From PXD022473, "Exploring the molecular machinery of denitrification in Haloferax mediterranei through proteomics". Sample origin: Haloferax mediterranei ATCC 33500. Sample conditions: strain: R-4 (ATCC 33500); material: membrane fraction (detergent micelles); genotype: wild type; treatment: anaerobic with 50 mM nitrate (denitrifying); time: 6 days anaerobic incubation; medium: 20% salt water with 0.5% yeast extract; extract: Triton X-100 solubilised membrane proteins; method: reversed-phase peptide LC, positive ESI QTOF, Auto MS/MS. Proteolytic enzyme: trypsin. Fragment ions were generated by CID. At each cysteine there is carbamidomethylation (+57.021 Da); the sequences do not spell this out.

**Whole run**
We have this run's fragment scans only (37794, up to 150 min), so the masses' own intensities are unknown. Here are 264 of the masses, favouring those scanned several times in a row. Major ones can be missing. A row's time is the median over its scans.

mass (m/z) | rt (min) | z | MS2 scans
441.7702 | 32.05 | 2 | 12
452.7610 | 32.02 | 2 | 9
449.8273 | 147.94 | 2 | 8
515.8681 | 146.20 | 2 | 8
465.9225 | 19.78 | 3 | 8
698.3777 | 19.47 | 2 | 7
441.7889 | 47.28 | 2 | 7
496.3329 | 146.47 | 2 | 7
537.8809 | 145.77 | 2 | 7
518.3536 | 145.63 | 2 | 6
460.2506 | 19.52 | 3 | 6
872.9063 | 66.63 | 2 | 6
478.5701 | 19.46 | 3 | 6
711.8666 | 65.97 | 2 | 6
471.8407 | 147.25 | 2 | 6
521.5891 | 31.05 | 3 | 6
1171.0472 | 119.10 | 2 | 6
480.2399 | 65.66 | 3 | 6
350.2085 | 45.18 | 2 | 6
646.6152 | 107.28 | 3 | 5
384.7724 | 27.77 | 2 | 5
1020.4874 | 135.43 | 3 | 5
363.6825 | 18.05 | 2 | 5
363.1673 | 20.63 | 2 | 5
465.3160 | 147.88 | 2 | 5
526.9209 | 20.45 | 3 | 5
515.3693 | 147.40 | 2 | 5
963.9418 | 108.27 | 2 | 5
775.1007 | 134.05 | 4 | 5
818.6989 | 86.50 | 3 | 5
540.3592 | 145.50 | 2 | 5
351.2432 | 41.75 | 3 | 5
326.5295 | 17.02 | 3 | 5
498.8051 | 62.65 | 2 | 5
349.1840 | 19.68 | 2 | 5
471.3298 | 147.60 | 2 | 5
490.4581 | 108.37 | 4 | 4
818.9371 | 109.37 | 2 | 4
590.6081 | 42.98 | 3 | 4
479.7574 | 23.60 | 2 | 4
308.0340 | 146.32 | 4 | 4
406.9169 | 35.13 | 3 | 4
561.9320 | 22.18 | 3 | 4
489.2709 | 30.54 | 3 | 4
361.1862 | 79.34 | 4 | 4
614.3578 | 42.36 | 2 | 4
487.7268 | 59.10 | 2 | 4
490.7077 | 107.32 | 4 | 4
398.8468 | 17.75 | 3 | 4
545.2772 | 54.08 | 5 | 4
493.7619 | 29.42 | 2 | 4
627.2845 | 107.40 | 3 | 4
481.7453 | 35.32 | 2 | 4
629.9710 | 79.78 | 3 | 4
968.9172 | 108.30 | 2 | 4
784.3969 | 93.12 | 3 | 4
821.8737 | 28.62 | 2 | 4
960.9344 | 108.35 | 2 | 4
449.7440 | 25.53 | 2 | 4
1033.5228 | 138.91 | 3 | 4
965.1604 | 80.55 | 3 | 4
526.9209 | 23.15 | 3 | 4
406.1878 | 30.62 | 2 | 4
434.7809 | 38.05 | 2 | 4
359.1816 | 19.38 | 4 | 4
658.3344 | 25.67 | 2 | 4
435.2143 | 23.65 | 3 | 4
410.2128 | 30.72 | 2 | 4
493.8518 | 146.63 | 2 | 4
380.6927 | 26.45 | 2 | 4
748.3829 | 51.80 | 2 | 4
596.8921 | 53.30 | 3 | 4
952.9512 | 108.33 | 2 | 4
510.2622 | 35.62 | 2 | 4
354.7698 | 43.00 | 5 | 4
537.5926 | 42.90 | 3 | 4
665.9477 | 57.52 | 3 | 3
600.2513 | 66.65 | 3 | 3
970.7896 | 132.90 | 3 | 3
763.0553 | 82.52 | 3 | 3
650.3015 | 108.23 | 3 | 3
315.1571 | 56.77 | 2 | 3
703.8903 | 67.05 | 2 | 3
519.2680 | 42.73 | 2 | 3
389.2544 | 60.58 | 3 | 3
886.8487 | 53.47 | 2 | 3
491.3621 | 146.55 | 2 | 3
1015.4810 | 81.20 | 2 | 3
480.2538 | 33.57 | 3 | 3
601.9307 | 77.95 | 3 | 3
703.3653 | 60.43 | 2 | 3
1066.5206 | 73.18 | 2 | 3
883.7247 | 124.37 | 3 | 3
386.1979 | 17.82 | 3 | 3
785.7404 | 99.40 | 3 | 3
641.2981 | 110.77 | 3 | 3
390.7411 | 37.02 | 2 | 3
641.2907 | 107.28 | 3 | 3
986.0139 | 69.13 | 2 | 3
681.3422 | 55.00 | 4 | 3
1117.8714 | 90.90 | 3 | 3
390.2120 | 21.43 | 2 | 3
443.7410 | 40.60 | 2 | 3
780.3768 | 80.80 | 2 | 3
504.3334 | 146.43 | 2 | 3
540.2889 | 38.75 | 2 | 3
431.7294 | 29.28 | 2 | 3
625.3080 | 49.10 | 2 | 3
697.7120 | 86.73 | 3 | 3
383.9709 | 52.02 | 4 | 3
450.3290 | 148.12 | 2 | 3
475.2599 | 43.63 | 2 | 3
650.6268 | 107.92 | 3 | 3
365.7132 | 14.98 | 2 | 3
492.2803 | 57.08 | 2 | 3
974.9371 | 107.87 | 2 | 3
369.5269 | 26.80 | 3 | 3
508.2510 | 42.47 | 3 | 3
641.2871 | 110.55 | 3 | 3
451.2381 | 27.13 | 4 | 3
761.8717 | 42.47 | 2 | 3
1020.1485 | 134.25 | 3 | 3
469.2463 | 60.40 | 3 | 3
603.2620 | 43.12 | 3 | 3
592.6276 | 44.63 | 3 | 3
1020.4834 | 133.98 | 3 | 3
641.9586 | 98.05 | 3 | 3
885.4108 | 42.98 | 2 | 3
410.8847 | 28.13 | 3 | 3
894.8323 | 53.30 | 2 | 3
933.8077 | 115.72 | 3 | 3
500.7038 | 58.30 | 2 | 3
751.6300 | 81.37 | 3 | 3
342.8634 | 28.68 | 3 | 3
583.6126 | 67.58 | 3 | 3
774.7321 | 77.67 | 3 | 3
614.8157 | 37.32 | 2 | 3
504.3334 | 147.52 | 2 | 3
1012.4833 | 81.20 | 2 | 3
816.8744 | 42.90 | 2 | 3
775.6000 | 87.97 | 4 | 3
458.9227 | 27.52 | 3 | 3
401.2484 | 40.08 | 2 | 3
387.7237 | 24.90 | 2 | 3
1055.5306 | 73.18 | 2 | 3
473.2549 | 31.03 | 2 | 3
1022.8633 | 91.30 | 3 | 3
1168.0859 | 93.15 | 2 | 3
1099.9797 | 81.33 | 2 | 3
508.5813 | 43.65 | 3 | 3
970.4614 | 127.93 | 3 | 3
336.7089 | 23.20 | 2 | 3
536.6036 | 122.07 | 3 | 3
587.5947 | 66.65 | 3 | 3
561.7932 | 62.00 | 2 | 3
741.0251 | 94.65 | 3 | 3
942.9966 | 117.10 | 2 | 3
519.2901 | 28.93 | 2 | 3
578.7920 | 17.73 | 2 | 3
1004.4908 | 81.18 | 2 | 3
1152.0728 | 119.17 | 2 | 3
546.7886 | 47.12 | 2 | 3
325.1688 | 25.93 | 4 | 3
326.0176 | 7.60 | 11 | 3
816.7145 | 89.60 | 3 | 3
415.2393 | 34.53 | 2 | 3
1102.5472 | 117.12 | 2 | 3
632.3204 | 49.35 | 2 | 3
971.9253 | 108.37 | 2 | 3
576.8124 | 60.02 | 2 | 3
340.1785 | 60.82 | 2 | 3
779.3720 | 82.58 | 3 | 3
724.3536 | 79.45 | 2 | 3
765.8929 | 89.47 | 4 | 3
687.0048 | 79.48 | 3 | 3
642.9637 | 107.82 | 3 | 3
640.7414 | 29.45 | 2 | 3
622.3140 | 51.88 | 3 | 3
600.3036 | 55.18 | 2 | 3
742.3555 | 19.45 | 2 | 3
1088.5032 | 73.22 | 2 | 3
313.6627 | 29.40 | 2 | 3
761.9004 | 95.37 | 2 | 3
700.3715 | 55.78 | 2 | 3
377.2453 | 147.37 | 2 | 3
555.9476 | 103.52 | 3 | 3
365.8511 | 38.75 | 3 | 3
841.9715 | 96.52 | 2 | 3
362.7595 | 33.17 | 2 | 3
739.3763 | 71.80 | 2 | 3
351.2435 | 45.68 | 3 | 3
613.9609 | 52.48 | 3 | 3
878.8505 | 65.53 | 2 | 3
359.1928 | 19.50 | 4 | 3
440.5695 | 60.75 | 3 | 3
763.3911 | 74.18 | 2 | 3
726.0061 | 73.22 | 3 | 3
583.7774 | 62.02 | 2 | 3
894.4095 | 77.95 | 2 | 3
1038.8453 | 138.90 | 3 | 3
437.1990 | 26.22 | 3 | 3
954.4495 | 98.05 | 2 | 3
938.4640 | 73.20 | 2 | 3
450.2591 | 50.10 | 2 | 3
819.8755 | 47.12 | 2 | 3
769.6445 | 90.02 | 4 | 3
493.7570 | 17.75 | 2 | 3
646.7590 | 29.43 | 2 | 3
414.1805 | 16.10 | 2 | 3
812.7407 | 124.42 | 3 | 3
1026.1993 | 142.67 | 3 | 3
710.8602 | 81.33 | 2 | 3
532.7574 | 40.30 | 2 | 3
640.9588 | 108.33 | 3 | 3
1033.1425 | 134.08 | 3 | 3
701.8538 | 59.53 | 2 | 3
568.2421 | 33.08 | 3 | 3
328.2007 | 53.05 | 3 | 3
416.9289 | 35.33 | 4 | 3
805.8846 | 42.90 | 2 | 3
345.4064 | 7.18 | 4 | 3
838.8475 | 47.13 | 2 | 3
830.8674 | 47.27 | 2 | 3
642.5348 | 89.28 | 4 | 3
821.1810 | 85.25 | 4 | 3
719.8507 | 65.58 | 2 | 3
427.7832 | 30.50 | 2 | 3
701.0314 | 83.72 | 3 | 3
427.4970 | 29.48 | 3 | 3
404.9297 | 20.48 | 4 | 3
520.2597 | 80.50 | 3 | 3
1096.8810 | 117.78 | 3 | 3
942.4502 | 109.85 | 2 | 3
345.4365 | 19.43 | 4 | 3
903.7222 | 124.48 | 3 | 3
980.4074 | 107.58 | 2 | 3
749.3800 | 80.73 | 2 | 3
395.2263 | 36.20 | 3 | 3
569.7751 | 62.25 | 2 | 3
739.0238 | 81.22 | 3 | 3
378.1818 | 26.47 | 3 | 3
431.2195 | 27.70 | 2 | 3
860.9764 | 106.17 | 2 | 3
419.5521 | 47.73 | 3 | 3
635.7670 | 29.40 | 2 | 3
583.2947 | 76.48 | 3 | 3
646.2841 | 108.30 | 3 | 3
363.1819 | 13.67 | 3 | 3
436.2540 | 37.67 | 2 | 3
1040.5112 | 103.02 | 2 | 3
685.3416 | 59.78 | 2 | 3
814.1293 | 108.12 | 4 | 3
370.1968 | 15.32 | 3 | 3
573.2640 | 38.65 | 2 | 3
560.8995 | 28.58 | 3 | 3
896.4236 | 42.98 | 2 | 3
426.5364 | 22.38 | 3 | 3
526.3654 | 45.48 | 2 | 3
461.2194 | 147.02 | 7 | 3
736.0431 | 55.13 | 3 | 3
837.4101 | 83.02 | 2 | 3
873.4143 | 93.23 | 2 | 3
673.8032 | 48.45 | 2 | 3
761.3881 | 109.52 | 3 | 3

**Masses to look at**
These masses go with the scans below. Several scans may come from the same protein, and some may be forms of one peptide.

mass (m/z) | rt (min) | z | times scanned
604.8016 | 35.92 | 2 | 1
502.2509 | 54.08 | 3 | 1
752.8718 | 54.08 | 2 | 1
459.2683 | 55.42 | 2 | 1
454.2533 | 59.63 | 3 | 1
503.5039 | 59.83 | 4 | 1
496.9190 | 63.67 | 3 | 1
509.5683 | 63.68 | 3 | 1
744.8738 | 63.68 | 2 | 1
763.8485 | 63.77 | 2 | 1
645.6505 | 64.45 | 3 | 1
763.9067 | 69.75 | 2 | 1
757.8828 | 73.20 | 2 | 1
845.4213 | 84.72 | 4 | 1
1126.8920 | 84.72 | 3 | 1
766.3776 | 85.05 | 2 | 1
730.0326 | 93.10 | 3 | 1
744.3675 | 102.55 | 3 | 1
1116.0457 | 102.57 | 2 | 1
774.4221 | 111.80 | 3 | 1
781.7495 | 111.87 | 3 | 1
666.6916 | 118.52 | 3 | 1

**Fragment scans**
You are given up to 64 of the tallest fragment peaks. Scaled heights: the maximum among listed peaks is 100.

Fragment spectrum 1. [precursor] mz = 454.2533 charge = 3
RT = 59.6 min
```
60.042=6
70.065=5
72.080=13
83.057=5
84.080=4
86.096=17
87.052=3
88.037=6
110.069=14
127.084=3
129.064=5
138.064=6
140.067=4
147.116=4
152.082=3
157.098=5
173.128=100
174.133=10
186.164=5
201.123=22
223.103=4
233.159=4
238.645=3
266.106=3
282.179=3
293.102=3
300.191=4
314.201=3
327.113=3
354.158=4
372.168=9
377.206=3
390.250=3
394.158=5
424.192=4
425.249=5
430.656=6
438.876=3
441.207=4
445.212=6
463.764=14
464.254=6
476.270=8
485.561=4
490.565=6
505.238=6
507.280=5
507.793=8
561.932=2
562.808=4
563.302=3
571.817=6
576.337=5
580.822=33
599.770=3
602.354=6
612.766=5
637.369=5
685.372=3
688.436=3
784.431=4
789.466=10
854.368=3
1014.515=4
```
Fragment matches: 377.21 [y3], 476.27 [y4], 688.44 [y6], 789.47 [y7], 463.76 [y8++], 507.28 [y9++], 580.82 [y10++], 637.37 [y11++], 201.12 [b2], 571.82 [y10-H2O++], 173.13 [a2], 282.18 [internal-VVT-H2O], 300.19 [internal-VVT], 354.16 [internal-FSH-H2O], 372.17 [internal-FSH], 72.08 [imm(V)], 84.08 [imm(K-NH3)], 86.10 [imm(L/I)], 110.07 [imm(H)], 174.13 [a2 M+1]
Proposed peptide: SLFSHTLVVTEK (0.99)
From: ABC transporter permease (sufB, I3R2U1)

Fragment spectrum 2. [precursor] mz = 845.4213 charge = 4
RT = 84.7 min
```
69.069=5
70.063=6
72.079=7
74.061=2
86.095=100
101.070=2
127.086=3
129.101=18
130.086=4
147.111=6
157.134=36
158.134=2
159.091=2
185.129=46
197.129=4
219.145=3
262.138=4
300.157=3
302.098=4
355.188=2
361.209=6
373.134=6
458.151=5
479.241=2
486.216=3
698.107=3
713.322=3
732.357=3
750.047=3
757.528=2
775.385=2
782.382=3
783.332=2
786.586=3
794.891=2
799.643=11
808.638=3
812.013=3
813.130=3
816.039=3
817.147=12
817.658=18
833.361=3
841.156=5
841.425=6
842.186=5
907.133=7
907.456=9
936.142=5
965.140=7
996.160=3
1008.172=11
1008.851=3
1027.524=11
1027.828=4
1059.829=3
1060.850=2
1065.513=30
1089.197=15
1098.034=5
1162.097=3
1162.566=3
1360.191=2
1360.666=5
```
Fragment matches: 147.11 [y1], 74.06 [y1++], 262.14 [y2], 361.21 [y3], 479.24 [y12+++], 782.38 [y13++], 1098.03 [y18++], 732.36 [y18+++], 1162.10 [y19++], 1360.19 [y23++], 907.13 [y23+++], 936.14 [y24+++], 965.14 [y25+++], 1008.17 [y26+++], 1065.51 [y28+++], 1089.20 [y29+++], 817.15 [y29++++], 185.13 [b2], 300.16 [b3], 486.22 [b5], 129.10 [y1-H2O], 130.09 [y1-NH3], 157.13 [a2], 841.16 [prec-NH3++++], 197.13 [internal-PV], 302.10 [internal-N(deam)GE], 373.13 [internal-AN(deam)GE], 70.06 [imm(P)], 72.08 [imm(V)], 86.10 [imm(L/I)], 101.07 [imm(Q)]
Proposed peptide: IAN(deam)GESSPVTVKPYELEQFGDLERDEIVDK (0.90)
From: NADH dehydrogenase (nuoB, I3R385)

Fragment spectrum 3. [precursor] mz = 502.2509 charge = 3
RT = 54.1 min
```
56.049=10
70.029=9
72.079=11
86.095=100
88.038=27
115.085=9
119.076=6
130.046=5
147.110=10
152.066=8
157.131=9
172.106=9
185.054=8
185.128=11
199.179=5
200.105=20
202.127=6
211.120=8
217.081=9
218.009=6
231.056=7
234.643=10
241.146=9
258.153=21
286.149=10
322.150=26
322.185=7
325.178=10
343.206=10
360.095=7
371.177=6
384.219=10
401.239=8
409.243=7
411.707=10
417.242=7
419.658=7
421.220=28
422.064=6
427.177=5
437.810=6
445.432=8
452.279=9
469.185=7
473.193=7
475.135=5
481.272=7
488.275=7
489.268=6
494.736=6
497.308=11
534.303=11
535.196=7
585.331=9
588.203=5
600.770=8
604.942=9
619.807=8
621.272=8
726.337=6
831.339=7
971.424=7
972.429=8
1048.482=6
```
Fragment matches: 322.15 [y2], 421.22 [y3], 534.30 [y4], 185.13 [b2], 384.22 [b4], 497.31 [b5], 971.42 [b9], 258.15 [y2-CH4SO], 585.33 [y5-CH4SO], 157.13 [a2], 72.08 [imm(V)], 86.10 [imm(L/I)], 88.04 [imm(D)], 972.43 [b9 M+1]
Proposed peptide: LAAQIDEDDLVM(ox)R (0.99)
From: NADH dehydrogenase (nuoB, I3R385)

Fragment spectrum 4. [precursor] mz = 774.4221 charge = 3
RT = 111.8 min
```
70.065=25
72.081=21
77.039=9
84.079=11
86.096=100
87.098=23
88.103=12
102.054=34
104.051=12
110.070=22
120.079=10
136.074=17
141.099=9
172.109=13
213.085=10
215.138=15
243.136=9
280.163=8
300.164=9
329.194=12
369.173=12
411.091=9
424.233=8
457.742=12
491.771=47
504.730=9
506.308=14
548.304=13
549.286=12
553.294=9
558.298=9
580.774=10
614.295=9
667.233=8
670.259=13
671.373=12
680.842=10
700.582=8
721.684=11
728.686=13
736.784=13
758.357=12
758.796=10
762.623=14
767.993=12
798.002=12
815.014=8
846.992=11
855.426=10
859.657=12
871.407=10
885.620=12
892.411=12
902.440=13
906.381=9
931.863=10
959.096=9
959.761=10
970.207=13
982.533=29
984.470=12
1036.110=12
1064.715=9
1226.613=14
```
Fragment matches: 329.19 [y3], 558.30 [y5], 671.37 [y6], 982.53 [y9], 491.77 [y9++], 548.30 [y10++], 243.14 [b2], 984.47 [b9], 1226.61 [b11], 215.14 [a2], 553.29 [internal-PDVIQ], 70.07 [imm(P)], 72.08 [imm(V)], 86.10 [imm(L/I)], 102.05 [imm(E)], 87.10 [imm(L/I) M+1]
Proposed peptide: LEALEALDELELPDVIQTPGR (0.90)
From: ABC transporter permease (sufB, I3R2U1)

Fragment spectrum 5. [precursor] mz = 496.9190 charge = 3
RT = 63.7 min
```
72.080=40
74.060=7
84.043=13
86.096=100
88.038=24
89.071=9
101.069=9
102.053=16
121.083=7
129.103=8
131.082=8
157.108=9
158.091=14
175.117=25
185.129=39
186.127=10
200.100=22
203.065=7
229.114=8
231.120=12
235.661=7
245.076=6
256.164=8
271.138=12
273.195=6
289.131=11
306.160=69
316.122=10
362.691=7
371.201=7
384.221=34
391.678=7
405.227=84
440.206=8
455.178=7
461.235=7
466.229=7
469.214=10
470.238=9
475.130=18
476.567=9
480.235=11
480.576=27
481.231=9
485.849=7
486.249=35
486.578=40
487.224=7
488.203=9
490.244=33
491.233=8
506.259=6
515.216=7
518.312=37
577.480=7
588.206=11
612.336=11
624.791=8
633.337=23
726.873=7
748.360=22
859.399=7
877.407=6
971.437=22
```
Against scan 3, the neutral mass is about 16.00 Da lighter. Recurring here: that scan's b2, b4 and b9. Shifted by that mass: scan 3's y2 to 306.16, y3 to 405.23, y4 to 518.31.
Fragment matches: 175.12 [y1], 306.16 [y2], 405.23 [y3], 518.31 [y4], 633.34 [y5], 748.36 [y6], 877.41 [y7], 185.13 [b2], 256.16 [b3], 384.22 [b4], 612.34 [b6], 971.44 [b9], 157.11 [y1-H2O], 158.09 [y1-NH3], 289.13 [y2-NH3], 859.40 [y7-H2O], 488.20 [y8-NH3++], 491.23 [prec-NH3+++], 245.08 [internal-DE], 271.14 [internal-AAQ], 475.13 [internal-DEDD], 72.08 [imm(V)], 86.10 [imm(L/I)], 88.04 [imm(D)], 101.07 [imm(Q)], 102.05 [imm(E)]
Proposed peptide: LAAQIDEDDLVMR (0.99)
From: NADH dehydrogenase (nuoB, I3R385)

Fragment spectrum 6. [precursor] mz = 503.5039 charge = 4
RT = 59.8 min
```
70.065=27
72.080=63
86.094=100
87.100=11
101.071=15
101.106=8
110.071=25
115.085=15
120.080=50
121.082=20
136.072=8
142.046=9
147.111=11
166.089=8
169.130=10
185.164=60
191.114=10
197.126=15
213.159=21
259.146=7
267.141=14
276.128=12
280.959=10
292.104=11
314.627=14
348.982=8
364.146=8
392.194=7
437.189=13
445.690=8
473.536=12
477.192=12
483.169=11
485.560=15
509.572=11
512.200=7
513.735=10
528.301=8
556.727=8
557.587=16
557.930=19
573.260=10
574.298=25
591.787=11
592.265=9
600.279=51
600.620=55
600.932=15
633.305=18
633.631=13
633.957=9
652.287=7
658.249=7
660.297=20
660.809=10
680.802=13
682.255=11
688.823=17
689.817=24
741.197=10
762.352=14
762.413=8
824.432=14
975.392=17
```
Fragment matches: 574.30 [y5], 824.43 [y7], 591.79 [y10++], 660.30 [y11++], 688.82 [y12++], 762.35 [y13++], 557.59 [y14+++], 600.28 [y16+++], 633.31 [y17+++], 213.16 [b2], 185.16 [a2], 72.08 [imm(V)], 86.09 [imm(L/I)], 101.07 [imm(Q)], 110.07 [imm(H)], 120.08 [imm(F)]
Proposed peptide: IVGAFFGHDDQHLDVNAR (0.85)
From: ABC transporter permease (sufB, I3R2U1)

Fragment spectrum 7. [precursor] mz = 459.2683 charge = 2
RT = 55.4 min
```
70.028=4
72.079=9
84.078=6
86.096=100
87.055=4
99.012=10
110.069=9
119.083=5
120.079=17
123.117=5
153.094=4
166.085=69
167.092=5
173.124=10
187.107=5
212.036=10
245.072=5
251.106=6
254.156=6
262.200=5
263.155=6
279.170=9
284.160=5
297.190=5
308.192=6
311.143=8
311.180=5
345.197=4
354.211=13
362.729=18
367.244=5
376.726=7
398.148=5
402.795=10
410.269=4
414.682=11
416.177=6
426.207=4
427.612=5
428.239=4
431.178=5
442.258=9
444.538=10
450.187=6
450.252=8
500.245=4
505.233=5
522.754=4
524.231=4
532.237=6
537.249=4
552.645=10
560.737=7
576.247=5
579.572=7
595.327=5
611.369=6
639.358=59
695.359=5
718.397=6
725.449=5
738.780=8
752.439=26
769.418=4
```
Fragment matches: -
Proposed peptide: no confident match

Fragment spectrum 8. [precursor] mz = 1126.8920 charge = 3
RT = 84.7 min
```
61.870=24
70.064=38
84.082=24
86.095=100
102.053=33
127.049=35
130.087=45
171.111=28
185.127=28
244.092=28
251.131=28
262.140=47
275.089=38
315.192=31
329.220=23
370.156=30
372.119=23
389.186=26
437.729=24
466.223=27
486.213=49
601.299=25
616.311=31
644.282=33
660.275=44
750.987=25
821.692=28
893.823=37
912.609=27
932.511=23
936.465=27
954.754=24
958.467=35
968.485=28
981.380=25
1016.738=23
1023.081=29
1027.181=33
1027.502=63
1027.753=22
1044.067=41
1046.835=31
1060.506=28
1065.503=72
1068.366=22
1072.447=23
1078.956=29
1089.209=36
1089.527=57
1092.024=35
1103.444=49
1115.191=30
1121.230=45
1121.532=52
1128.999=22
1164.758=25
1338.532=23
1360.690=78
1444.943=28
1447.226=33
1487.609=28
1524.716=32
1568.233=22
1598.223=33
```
Fragment matches: 262.14 [y2], 437.73 [y7++], 616.31 [y10++], 1447.23 [y25++], 185.13 [b2], 486.21 [b5], 660.28 [b7], 130.09 [y1-NH3], 1089.53 [y18-NH3++], 1065.50 [b20-H2O++], 1121.23 [prec-NH3+++], 244.09 [internal-AN(deam)G], 70.06 [imm(P)], 86.10 [imm(L/I)], 102.05 [imm(E)]
Proposed peptide: IAN(deam)GESSPVTVKPYELEQFGDLERDEIVDK (0.40)
From: NADH dehydrogenase (nuoB, I3R385), if the peptide is right

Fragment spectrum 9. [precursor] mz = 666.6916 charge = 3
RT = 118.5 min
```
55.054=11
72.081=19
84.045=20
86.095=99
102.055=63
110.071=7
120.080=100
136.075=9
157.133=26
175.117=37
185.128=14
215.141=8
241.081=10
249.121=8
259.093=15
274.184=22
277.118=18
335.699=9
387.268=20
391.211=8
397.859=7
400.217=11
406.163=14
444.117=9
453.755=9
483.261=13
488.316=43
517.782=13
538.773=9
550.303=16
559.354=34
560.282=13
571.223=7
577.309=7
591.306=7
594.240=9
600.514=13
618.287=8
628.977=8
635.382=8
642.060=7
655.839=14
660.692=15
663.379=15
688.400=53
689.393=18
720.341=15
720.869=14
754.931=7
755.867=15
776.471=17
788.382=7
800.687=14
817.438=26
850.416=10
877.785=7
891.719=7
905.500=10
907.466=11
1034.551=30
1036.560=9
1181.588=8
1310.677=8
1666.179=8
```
Fragment matches: 175.12 [y1], 274.18 [y2], 387.27 [y3], 488.32 [y4], 559.35 [y5], 688.40 [y6], 817.44 [y7], 907.47 [y15++], 185.13 [b2], 550.30 [b5], 663.38 [b6], 776.47 [b7], 905.50 [b8], 1034.55 [b9], 517.78 [b9++], 591.31 [b10++], 1310.68 [b11], 655.84 [b11++], 755.87 [b13++], 335.70 [y6-H2O++], 400.22 [y7-H2O++], 538.77 [y9-NH3++], 157.13 [a2], 635.38 [a6], 660.69 [prec-H2O+++], 241.08 [internal-EE-H2O], 249.12 [internal-EF-CO], 259.09 [internal-EE], 277.12 [internal-EF], 72.08 [imm(V)], 84.05 [imm(E-H2O)], 86.10 [imm(L/I)], 102.06 [imm(E)], 110.07 [imm(H)], 120.08 [imm(F)]
Proposed peptide: LAVEHLIEEFEEATLVR (0.99)
From: 3-isopropylmalate dehydratase (HFX_0656, I3R2C0)

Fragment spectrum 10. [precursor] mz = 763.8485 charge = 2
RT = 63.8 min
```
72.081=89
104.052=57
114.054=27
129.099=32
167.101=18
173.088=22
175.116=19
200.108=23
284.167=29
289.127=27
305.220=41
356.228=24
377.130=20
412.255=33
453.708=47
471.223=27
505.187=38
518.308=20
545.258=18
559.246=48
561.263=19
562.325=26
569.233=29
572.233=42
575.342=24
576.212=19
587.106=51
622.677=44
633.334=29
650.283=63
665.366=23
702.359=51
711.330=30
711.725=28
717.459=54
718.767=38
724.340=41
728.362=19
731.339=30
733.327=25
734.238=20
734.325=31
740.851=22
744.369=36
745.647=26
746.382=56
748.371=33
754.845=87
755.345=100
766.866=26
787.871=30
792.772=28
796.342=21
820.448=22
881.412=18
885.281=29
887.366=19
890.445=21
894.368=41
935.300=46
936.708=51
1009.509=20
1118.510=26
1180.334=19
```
Against scan 5, this peptide measures about 37.95 Da heavier. The peaks in common include that scan's y1, y4, y5 and y6. Moved by the same mass: that scan's b6 to 650.28.
Fragment matches: 175.12 [y1], 518.31 [y4], 633.33 [y5], 748.37 [y6], 572.23 [y9++], 650.28 [b6], 894.37 [b8], 289.13 [y2-NH3], 731.34 [y6-NH3], 754.85 [prec-H2O++], 755.35 [prec-NH3++], 72.08 [imm(V)], 104.05 [imm(M)]
Proposed peptide: LAAQIDEDDLVMR plus a calcium ion in place of two protons (+37.947 Da), site not determined (0.90)
From: NADH dehydrogenase (nuoB, I3R385)

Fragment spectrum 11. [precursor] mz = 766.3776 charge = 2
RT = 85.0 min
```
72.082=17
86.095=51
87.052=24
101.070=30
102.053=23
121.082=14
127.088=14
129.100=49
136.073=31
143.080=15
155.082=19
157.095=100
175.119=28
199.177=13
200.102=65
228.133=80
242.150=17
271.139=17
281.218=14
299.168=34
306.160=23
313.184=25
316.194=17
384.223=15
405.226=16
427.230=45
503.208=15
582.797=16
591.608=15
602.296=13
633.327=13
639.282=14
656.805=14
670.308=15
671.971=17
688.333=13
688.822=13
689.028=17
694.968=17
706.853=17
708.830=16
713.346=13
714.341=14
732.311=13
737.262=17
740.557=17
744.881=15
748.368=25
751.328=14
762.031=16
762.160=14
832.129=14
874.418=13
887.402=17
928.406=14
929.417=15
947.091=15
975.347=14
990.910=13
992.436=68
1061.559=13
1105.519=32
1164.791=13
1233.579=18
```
Against scan 5, the neutral mass is about 43.01 Da heavier. Shared peaks include that scan's y1, y2, y3, y5 and y6. Shifted by that mass: scan 5's b2 to 228.13, b3 to 299.17, b4 to 427.23.
Fragment matches: 175.12 [y1], 306.16 [y2], 405.23 [y3], 633.33 [y5], 748.37 [y6], 992.44 [y8], 1105.52 [y9], 1233.58 [y10], 688.33 [y12++], 157.10 [b1], 228.13 [b2], 299.17 [b3], 427.23 [b4], 129.10 [a1], 200.10 [internal-AQ], 242.15 [internal-QI], 271.14 [internal-AAQ], 313.18 [internal-AQI], 384.22 [internal-AAQI], 72.08 [imm(V)], 86.10 [imm(L/I)], 101.07 [imm(Q)]
Proposed peptide: (carb)-LAAQIDEDDLVMR (0.90)
From: NADH dehydrogenase (nuoB, I3R385)

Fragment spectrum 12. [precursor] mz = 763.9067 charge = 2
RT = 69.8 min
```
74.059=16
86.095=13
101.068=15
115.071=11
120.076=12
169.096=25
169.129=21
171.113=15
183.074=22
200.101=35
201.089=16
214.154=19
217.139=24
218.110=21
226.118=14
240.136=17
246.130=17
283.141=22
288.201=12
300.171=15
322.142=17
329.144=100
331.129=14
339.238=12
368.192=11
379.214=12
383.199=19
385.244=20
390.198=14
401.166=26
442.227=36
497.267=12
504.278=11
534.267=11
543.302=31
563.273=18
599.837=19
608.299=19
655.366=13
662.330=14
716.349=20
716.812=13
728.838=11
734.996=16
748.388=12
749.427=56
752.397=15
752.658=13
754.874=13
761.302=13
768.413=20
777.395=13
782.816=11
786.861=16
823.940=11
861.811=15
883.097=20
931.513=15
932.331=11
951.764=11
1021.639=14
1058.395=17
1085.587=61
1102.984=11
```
Fragment matches: 504.28 [y4], 1085.59 [y10], 543.30 [y10++], 599.84 [y11++], 201.09 [b2], 329.14 [b3], 442.23 [b4], 655.37 [y12-NH3++], 183.07 [b2-H2O], 74.06 [imm(T)], 86.10 [imm(L/I)]
Proposed peptide: (ac)-SAQLPANLSVETVR (0.85)
From: ABC transporter permease (sufB, I3R2U1)

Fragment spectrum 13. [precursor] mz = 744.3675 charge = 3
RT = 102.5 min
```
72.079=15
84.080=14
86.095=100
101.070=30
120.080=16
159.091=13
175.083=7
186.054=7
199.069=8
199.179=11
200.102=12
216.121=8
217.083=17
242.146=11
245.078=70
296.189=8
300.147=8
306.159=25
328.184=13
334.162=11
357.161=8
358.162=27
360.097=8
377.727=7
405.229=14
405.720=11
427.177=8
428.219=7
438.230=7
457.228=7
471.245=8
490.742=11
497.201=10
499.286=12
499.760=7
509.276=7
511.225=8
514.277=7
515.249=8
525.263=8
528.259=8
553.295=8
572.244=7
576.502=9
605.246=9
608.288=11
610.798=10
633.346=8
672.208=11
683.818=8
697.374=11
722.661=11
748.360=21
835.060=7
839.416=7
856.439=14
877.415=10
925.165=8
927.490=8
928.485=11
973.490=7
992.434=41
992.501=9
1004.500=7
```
Compared with scan 11, the neutral mass is about 699.34 Da heavier. The peaks in common include scan 11's y2, y3, y6 and y8. Moved by the same mass: scan 11's b1 to 856.44 (b7 here), b2 to 927.49 (b8 here).
Fragment matches: 306.16 [y2], 405.23 [y3], 633.35 [y5], 748.36 [y6], 877.42 [y7], 992.43 [y8], 245.08 [b2], 358.16 [b3], 457.23 [b4], 856.44 [b7], 927.49 [b8], 499.76 [b9++], 608.29 [y10-H2O++], 839.42 [b7-NH3], 217.08 [a2], 200.10 [internal-AQ], 499.29 [internal-IVDK(carb)], 72.08 [imm(V)], 86.10 [imm(L/I)], 101.07 [imm(Q)]
Proposed peptide: DEIVDK(carb)LAAQIDEDDLVMR (0.90)
From: NADH dehydrogenase (nuoB, I3R385)

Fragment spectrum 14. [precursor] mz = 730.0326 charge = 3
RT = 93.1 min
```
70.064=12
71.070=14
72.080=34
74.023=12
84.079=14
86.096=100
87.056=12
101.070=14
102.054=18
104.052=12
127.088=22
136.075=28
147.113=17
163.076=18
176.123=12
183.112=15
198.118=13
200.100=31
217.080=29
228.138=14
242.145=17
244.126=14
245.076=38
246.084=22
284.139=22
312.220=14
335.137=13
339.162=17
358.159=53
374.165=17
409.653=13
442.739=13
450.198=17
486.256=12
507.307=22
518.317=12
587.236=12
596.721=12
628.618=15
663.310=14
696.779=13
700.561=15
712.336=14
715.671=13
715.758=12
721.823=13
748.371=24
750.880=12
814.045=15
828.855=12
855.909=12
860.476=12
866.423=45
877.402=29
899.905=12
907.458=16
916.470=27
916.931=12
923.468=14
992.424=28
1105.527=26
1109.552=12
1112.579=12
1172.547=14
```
Against scan 13, this peptide measures about 43.00 Da lighter. Shared peaks include that scan's b2, b3, y6, y7 and y8.
Fragment matches: 518.32 [y4], 748.37 [y6], 877.40 [y7], 992.42 [y8], 1105.53 [y9], 866.42 [y15++], 245.08 [b2], 358.16 [b3], 442.74 [b8++], 907.46 [y16-NH3++], 217.08 [a2], 72.08 [imm(V)], 86.10 [imm(L/I)], 101.07 [imm(Q)], 102.05 [imm(E)], 104.05 [imm(M)]
Proposed peptide: DEIVDKLAAQIDEDDLVMR (0.99)
From: NADH dehydrogenase (nuoB, I3R385)

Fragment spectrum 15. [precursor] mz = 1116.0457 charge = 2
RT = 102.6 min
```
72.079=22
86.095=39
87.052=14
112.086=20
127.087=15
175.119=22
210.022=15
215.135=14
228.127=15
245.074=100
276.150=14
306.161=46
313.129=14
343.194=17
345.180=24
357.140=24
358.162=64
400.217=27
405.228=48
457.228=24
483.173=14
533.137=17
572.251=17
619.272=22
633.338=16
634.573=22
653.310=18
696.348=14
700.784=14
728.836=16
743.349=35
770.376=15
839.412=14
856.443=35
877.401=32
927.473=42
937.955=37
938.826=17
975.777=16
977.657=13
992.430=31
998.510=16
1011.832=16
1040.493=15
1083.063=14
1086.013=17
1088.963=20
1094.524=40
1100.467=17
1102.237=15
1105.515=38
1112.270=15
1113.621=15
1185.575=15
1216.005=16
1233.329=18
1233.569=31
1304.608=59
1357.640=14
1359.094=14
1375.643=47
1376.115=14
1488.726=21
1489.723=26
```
Same neutral mass as scan 13, in a different charge state and at about the same time. The peaks in common include scan 13's b4, b7, b8, y2, y3, y5, y7 and y8.
Fragment matches: 175.12 [y1], 306.16 [y2], 405.23 [y3], 633.34 [y5], 877.40 [y7], 992.43 [y8], 1105.52 [y9], 1233.57 [y10], 1304.61 [y11], 1375.64 [y12], 1488.73 [y13], 245.07 [b2], 358.16 [b3], 457.23 [b4], 572.25 [b5], 743.35 [b6], 856.44 [b7], 927.47 [b8], 998.51 [b9], 1357.64 [y12-H2O], 839.41 [b7-NH3], 400.22 [internal-DK(carb)L], 72.08 [imm(V)], 86.10 [imm(L/I)], 112.09 [imm(R-NH3)], 1489.72 [y13 M+1]
Proposed peptide: DEIVDK(carb)LAAQIDEDDLVMR (0.90)
From: NADH dehydrogenase (nuoB, I3R385)

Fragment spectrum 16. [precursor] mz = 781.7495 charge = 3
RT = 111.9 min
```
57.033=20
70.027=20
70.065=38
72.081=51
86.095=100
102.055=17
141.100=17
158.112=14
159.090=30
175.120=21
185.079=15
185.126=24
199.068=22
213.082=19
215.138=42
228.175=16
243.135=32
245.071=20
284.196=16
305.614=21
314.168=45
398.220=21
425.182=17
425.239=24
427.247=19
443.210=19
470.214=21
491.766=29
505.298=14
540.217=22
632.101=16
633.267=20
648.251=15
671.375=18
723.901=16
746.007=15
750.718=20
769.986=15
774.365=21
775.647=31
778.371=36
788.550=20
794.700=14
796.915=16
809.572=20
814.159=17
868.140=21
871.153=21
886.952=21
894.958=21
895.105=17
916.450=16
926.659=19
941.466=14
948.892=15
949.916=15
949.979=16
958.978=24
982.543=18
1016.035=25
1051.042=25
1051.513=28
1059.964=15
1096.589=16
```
Fragment matches: -
Proposed peptide: no reliable match

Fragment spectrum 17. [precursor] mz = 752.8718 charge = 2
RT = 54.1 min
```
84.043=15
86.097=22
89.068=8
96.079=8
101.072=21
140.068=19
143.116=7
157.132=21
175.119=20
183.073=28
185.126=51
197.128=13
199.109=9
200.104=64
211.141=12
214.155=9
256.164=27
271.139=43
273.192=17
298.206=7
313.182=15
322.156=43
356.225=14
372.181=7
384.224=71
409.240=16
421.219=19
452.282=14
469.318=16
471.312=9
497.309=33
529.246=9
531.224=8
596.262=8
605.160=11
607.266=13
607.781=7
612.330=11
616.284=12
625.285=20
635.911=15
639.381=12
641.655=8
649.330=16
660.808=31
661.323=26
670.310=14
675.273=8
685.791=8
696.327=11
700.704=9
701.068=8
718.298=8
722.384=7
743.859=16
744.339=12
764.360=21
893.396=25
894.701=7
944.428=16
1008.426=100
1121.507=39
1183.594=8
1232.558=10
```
The same neutral mass as scan 3, in a different charge state and at about the same time. The peaks in common include that scan's b2, b4, b5, y2 and y3.
Fragment matches: 175.12 [y1], 322.16 [y2], 421.22 [y3], 649.33 [y5], 764.36 [y6], 893.40 [y7], 1008.43 [y8], 1121.51 [y9], 625.29 [y10++], 660.81 [y11++], 696.33 [y12++], 185.13 [b2], 256.16 [b3], 384.22 [b4], 497.31 [b5], 612.33 [b6], 1183.59 [b11], 944.43 [y8-CH4SO], 1232.56 [y10-NH3], 616.28 [y10-H2O++], 157.13 [a2], 356.23 [a4], 743.86 [prec-H2O++], 200.10 [internal-AQ], 271.14 [internal-AAQ], 84.04 [imm(E-H2O)], 86.10 [imm(L/I)], 101.07 [imm(Q)]
Proposed peptide: LAAQIDEDDLVM(ox)R (0.99)
From: NADH dehydrogenase (nuoB, I3R385)

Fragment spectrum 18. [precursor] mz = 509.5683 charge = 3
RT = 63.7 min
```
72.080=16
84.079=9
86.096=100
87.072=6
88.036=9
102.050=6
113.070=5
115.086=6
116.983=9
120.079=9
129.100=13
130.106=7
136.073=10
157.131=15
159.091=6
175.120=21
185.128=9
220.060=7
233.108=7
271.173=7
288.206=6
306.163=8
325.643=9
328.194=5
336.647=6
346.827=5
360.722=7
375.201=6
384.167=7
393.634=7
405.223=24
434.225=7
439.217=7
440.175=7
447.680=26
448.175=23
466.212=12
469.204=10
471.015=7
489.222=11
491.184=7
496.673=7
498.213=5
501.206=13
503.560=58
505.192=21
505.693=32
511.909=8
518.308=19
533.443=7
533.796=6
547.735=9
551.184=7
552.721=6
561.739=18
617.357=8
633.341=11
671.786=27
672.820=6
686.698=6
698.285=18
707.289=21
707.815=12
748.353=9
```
Same neutral mass as scan 10, at another charge and at about the same time. Recurring here: scan 10's y1, y4, y5 and y6.
Fragment matches: 175.12 [y1], 306.16 [y2], 405.22 [y3], 518.31 [y4], 633.34 [y5], 748.35 [y6], 671.79 [y11++], 707.29 [y12++], 185.13 [b2], 698.29 [y12-H2O++], 157.13 [a2], 503.56 [prec-H2O+++], 72.08 [imm(V)], 86.10 [imm(L/I)]
Proposed peptide: LAAQIDEDDLVMR with a calcium ion in place of two protons (+37.947 Da); the site is not settled (0.90)
From: NADH dehydrogenase (nuoB, I3R385)

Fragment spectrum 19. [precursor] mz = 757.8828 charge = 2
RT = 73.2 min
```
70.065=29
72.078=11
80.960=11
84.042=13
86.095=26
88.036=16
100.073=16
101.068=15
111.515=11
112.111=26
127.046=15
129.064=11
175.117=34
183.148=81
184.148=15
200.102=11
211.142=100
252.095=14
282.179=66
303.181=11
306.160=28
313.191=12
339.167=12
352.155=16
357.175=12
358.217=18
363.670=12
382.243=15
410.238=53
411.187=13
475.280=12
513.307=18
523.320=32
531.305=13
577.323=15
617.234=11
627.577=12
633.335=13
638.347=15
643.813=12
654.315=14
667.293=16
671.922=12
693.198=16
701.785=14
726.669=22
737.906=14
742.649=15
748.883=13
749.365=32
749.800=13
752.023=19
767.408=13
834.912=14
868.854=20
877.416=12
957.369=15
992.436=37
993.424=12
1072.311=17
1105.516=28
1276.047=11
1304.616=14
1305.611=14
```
Compared with scan 5, the neutral mass is about 26.02 Da heavier. Recurring here: scan 5's y1, y2, y5 and y7. Shifted by that mass: scan 5's b2 to 211.14, b3 to 282.18, b4 to 410.24, b6 to 638.35.
Fragment matches: 175.12 [y1], 306.16 [y2], 633.34 [y5], 877.42 [y7], 992.44 [y8], 1105.52 [y9], 1304.62 [y11], 211.14 [b2], 282.18 [b3], 410.24 [b4], 523.32 [b5], 638.35 [b6], 767.41 [b7], 643.81 [y11-H2O++], 112.11 [a1], 183.15 [a2], 382.24 [a4], 748.88 [prec-H2O++], 749.37 [prec-NH3++], 200.10 [internal-AQ], 357.18 [internal-QID], 72.08 [imm(V)], 86.10 [imm(L/I)], 1305.61 [y11 M+1]
Proposed peptide: (+26)-LAAQIDEDDLVMR (0.90)
From: NADH dehydrogenase (nuoB, I3R385)

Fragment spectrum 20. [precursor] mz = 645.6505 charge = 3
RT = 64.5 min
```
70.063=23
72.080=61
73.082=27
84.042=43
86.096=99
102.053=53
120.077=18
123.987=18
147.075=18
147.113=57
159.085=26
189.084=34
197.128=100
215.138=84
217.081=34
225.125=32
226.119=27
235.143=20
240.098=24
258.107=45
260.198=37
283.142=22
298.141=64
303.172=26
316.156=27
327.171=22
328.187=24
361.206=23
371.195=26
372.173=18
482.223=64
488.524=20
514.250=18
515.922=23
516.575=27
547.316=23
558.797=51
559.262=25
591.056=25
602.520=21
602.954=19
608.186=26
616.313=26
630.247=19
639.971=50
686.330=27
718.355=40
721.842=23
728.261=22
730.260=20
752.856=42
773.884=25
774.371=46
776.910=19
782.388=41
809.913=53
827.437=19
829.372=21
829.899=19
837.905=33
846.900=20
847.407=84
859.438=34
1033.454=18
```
Against scan 2, the neutral mass is about 1443.73 Da lighter. Shared peaks include that scan's y1, y3 and y13++.
Fragment matches: 147.11 [y1], 361.21 [y3], 718.36 [y6], 558.80 [y9++], 616.31 [y10++], 782.39 [y13++], 846.90 [y14++], 372.17 [b3], 773.88 [y13-NH3++], 837.91 [y14-H2O++], 225.13 [b2-H2O], 482.22 [b4-H2O], 102.05 [a1], 215.14 [a2], 639.97 [prec-NH3+++], 328.19 [internal-IVD], 72.08 [imm(V)], 86.10 [imm(L/I)]
Proposed peptide: ELEQFGDLERDEIVDK (0.80)
From: NADH dehydrogenase (nuoB, I3R385), if the peptide is right

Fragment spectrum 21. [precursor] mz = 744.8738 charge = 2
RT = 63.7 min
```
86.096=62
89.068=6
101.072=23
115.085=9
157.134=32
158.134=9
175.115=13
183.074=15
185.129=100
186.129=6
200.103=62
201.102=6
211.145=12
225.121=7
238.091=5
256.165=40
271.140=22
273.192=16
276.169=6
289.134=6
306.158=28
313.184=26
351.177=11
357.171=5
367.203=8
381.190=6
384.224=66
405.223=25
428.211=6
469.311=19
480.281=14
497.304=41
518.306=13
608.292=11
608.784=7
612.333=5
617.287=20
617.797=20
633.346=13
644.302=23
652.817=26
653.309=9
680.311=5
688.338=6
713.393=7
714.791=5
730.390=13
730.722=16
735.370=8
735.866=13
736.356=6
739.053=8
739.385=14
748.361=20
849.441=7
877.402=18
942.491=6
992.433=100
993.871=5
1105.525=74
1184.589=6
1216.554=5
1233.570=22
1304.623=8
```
Same neutral mass as scan 5, at another charge and at about the same time. Shared peaks include that scan's b4, b6, y2, y3, y4, y5, y6 and y7.
Fragment matches: 306.16 [y2], 405.22 [y3], 518.31 [y4], 633.35 [y5], 748.36 [y6], 877.40 [y7], 992.43 [y8], 1105.53 [y9], 1233.57 [y10], 617.29 [y10++], 1304.62 [y11], 652.82 [y11++], 688.34 [y12++], 185.13 [b2], 256.17 [b3], 384.22 [b4], 497.30 [b5], 612.33 [b6], 289.13 [y2-NH3], 1216.55 [y10-NH3], 608.29 [y10-H2O++], 608.78 [y10-NH3++], 644.30 [y11-NH3++], 367.20 [b4-NH3], 480.28 [b5-NH3], 157.13 [a2], 469.31 [a5], 735.87 [prec-H2O++], 736.36 [prec-NH3++], 200.10 [internal-AQ], 271.14 [internal-AAQ], 313.18 [internal-AQI], 428.21 [internal-AQID], 86.10 [imm(L/I)], 101.07 [imm(Q)]
Proposed peptide: LAAQIDEDDLVMR (0.99)
From: NADH dehydrogenase (nuoB, I3R385)

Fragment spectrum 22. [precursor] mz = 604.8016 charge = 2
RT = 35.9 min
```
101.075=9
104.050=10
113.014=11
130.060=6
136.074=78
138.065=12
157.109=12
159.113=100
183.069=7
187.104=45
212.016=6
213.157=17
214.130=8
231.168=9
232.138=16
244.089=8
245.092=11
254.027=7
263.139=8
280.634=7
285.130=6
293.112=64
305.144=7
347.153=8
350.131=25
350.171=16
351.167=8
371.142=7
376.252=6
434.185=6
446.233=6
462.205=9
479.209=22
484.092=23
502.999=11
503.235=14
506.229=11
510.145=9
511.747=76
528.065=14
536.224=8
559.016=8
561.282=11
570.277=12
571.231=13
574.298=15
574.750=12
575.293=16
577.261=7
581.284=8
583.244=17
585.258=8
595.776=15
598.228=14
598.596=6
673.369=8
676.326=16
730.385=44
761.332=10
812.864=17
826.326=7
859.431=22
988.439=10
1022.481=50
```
Fragment matches: 232.14 [y2], 446.23 [y4], 574.30 [y5], 673.37 [y6], 730.39 [y7], 859.43 [y8], 1022.48 [y9], 511.75 [y9++], 561.28 [y10++], 187.10 [b2], 350.17 [b3], 479.21 [b4], 157.11 [y1-H2O], 214.13 [y2-H2O], 503.24 [y9-NH3++], 159.11 [a2], 263.14 [internal-VY], 293.11 [internal-YE], 350.13 [internal-YEG], 136.07 [imm(Y)]
Proposed peptide: SVYEGVQDVGR (0.99)
From: ABC transporter permease (sufB, I3R2U1)

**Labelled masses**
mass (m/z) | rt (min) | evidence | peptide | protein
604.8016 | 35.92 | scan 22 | SVYEGVQDVGR | sufB
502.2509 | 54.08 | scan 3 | LAAQIDEDDLVM(ox)R | nuoB
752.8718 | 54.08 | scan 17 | LAAQIDEDDLVM(ox)R | nuoB
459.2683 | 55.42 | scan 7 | unknown | -
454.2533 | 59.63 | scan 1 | SLFSHTLVVTEK | sufB
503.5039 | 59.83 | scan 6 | IVGAFFGHDDQHLDVNAR | sufB
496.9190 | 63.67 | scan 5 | LAAQIDEDDLVMR | nuoB
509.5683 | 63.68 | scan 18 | LAAQIDEDDLVMR with a calcium ion in place of two protons (+37.947 Da) (unlocalised) | nuoB
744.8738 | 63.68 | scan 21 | LAAQIDEDDLVMR | nuoB
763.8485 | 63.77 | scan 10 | LAAQIDEDDLVMR with a calcium ion in place of two protons (+37.947 Da) (unlocalised) | nuoB
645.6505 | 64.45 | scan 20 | ELEQFGDLERDEIVDK (uncertain) | nuoB, if the peptide is right
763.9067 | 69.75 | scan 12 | (ac)-SAQLPANLSVETVR | sufB
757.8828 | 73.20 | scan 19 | (+26)-LAAQIDEDDLVMR | nuoB
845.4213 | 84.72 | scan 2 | IAN(deam)GESSPVTVKPYELEQFGDLERDEIVDK | nuoB
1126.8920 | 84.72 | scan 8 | IAN(deam)GESSPVTVKPYELEQFGDLERDEIVDK (only a guess) | nuoB, if the peptide is right
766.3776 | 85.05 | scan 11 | (carb)-LAAQIDEDDLVMR | nuoB
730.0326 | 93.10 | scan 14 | DEIVDKLAAQIDEDDLVMR | nuoB
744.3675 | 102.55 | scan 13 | DEIVDK(carb)LAAQIDEDDLVMR | nuoB
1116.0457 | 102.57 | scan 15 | DEIVDK(carb)LAAQIDEDDLVMR | nuoB
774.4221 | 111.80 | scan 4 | LEALEALDELELPDVIQTPGR | sufB
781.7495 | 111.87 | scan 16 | unknown | -
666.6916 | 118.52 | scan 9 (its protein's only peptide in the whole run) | LAVEHLIEEFEEATLVR | 3-isopropylmalate dehydratase (I3R2C0) (rests on one peptide)

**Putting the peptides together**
- Scans 1, 4, 6, 12 and 22: 5 peptides of ABC transporter permease (sufB, I3R2U1). These scans cover residues 2-15, 32-52, 149-160, 253-270 and 294-304 of its 402 residues.
- Scans 2, 3, 5, 10, 11, 13, 14, 15, 17, 18, 19 and 21: 3 peptides of NADH dehydrogenase (nuoB, I3R385). These scans cover residues 184-226 of its 233 residues. Scans 8 and 20 may belong here too.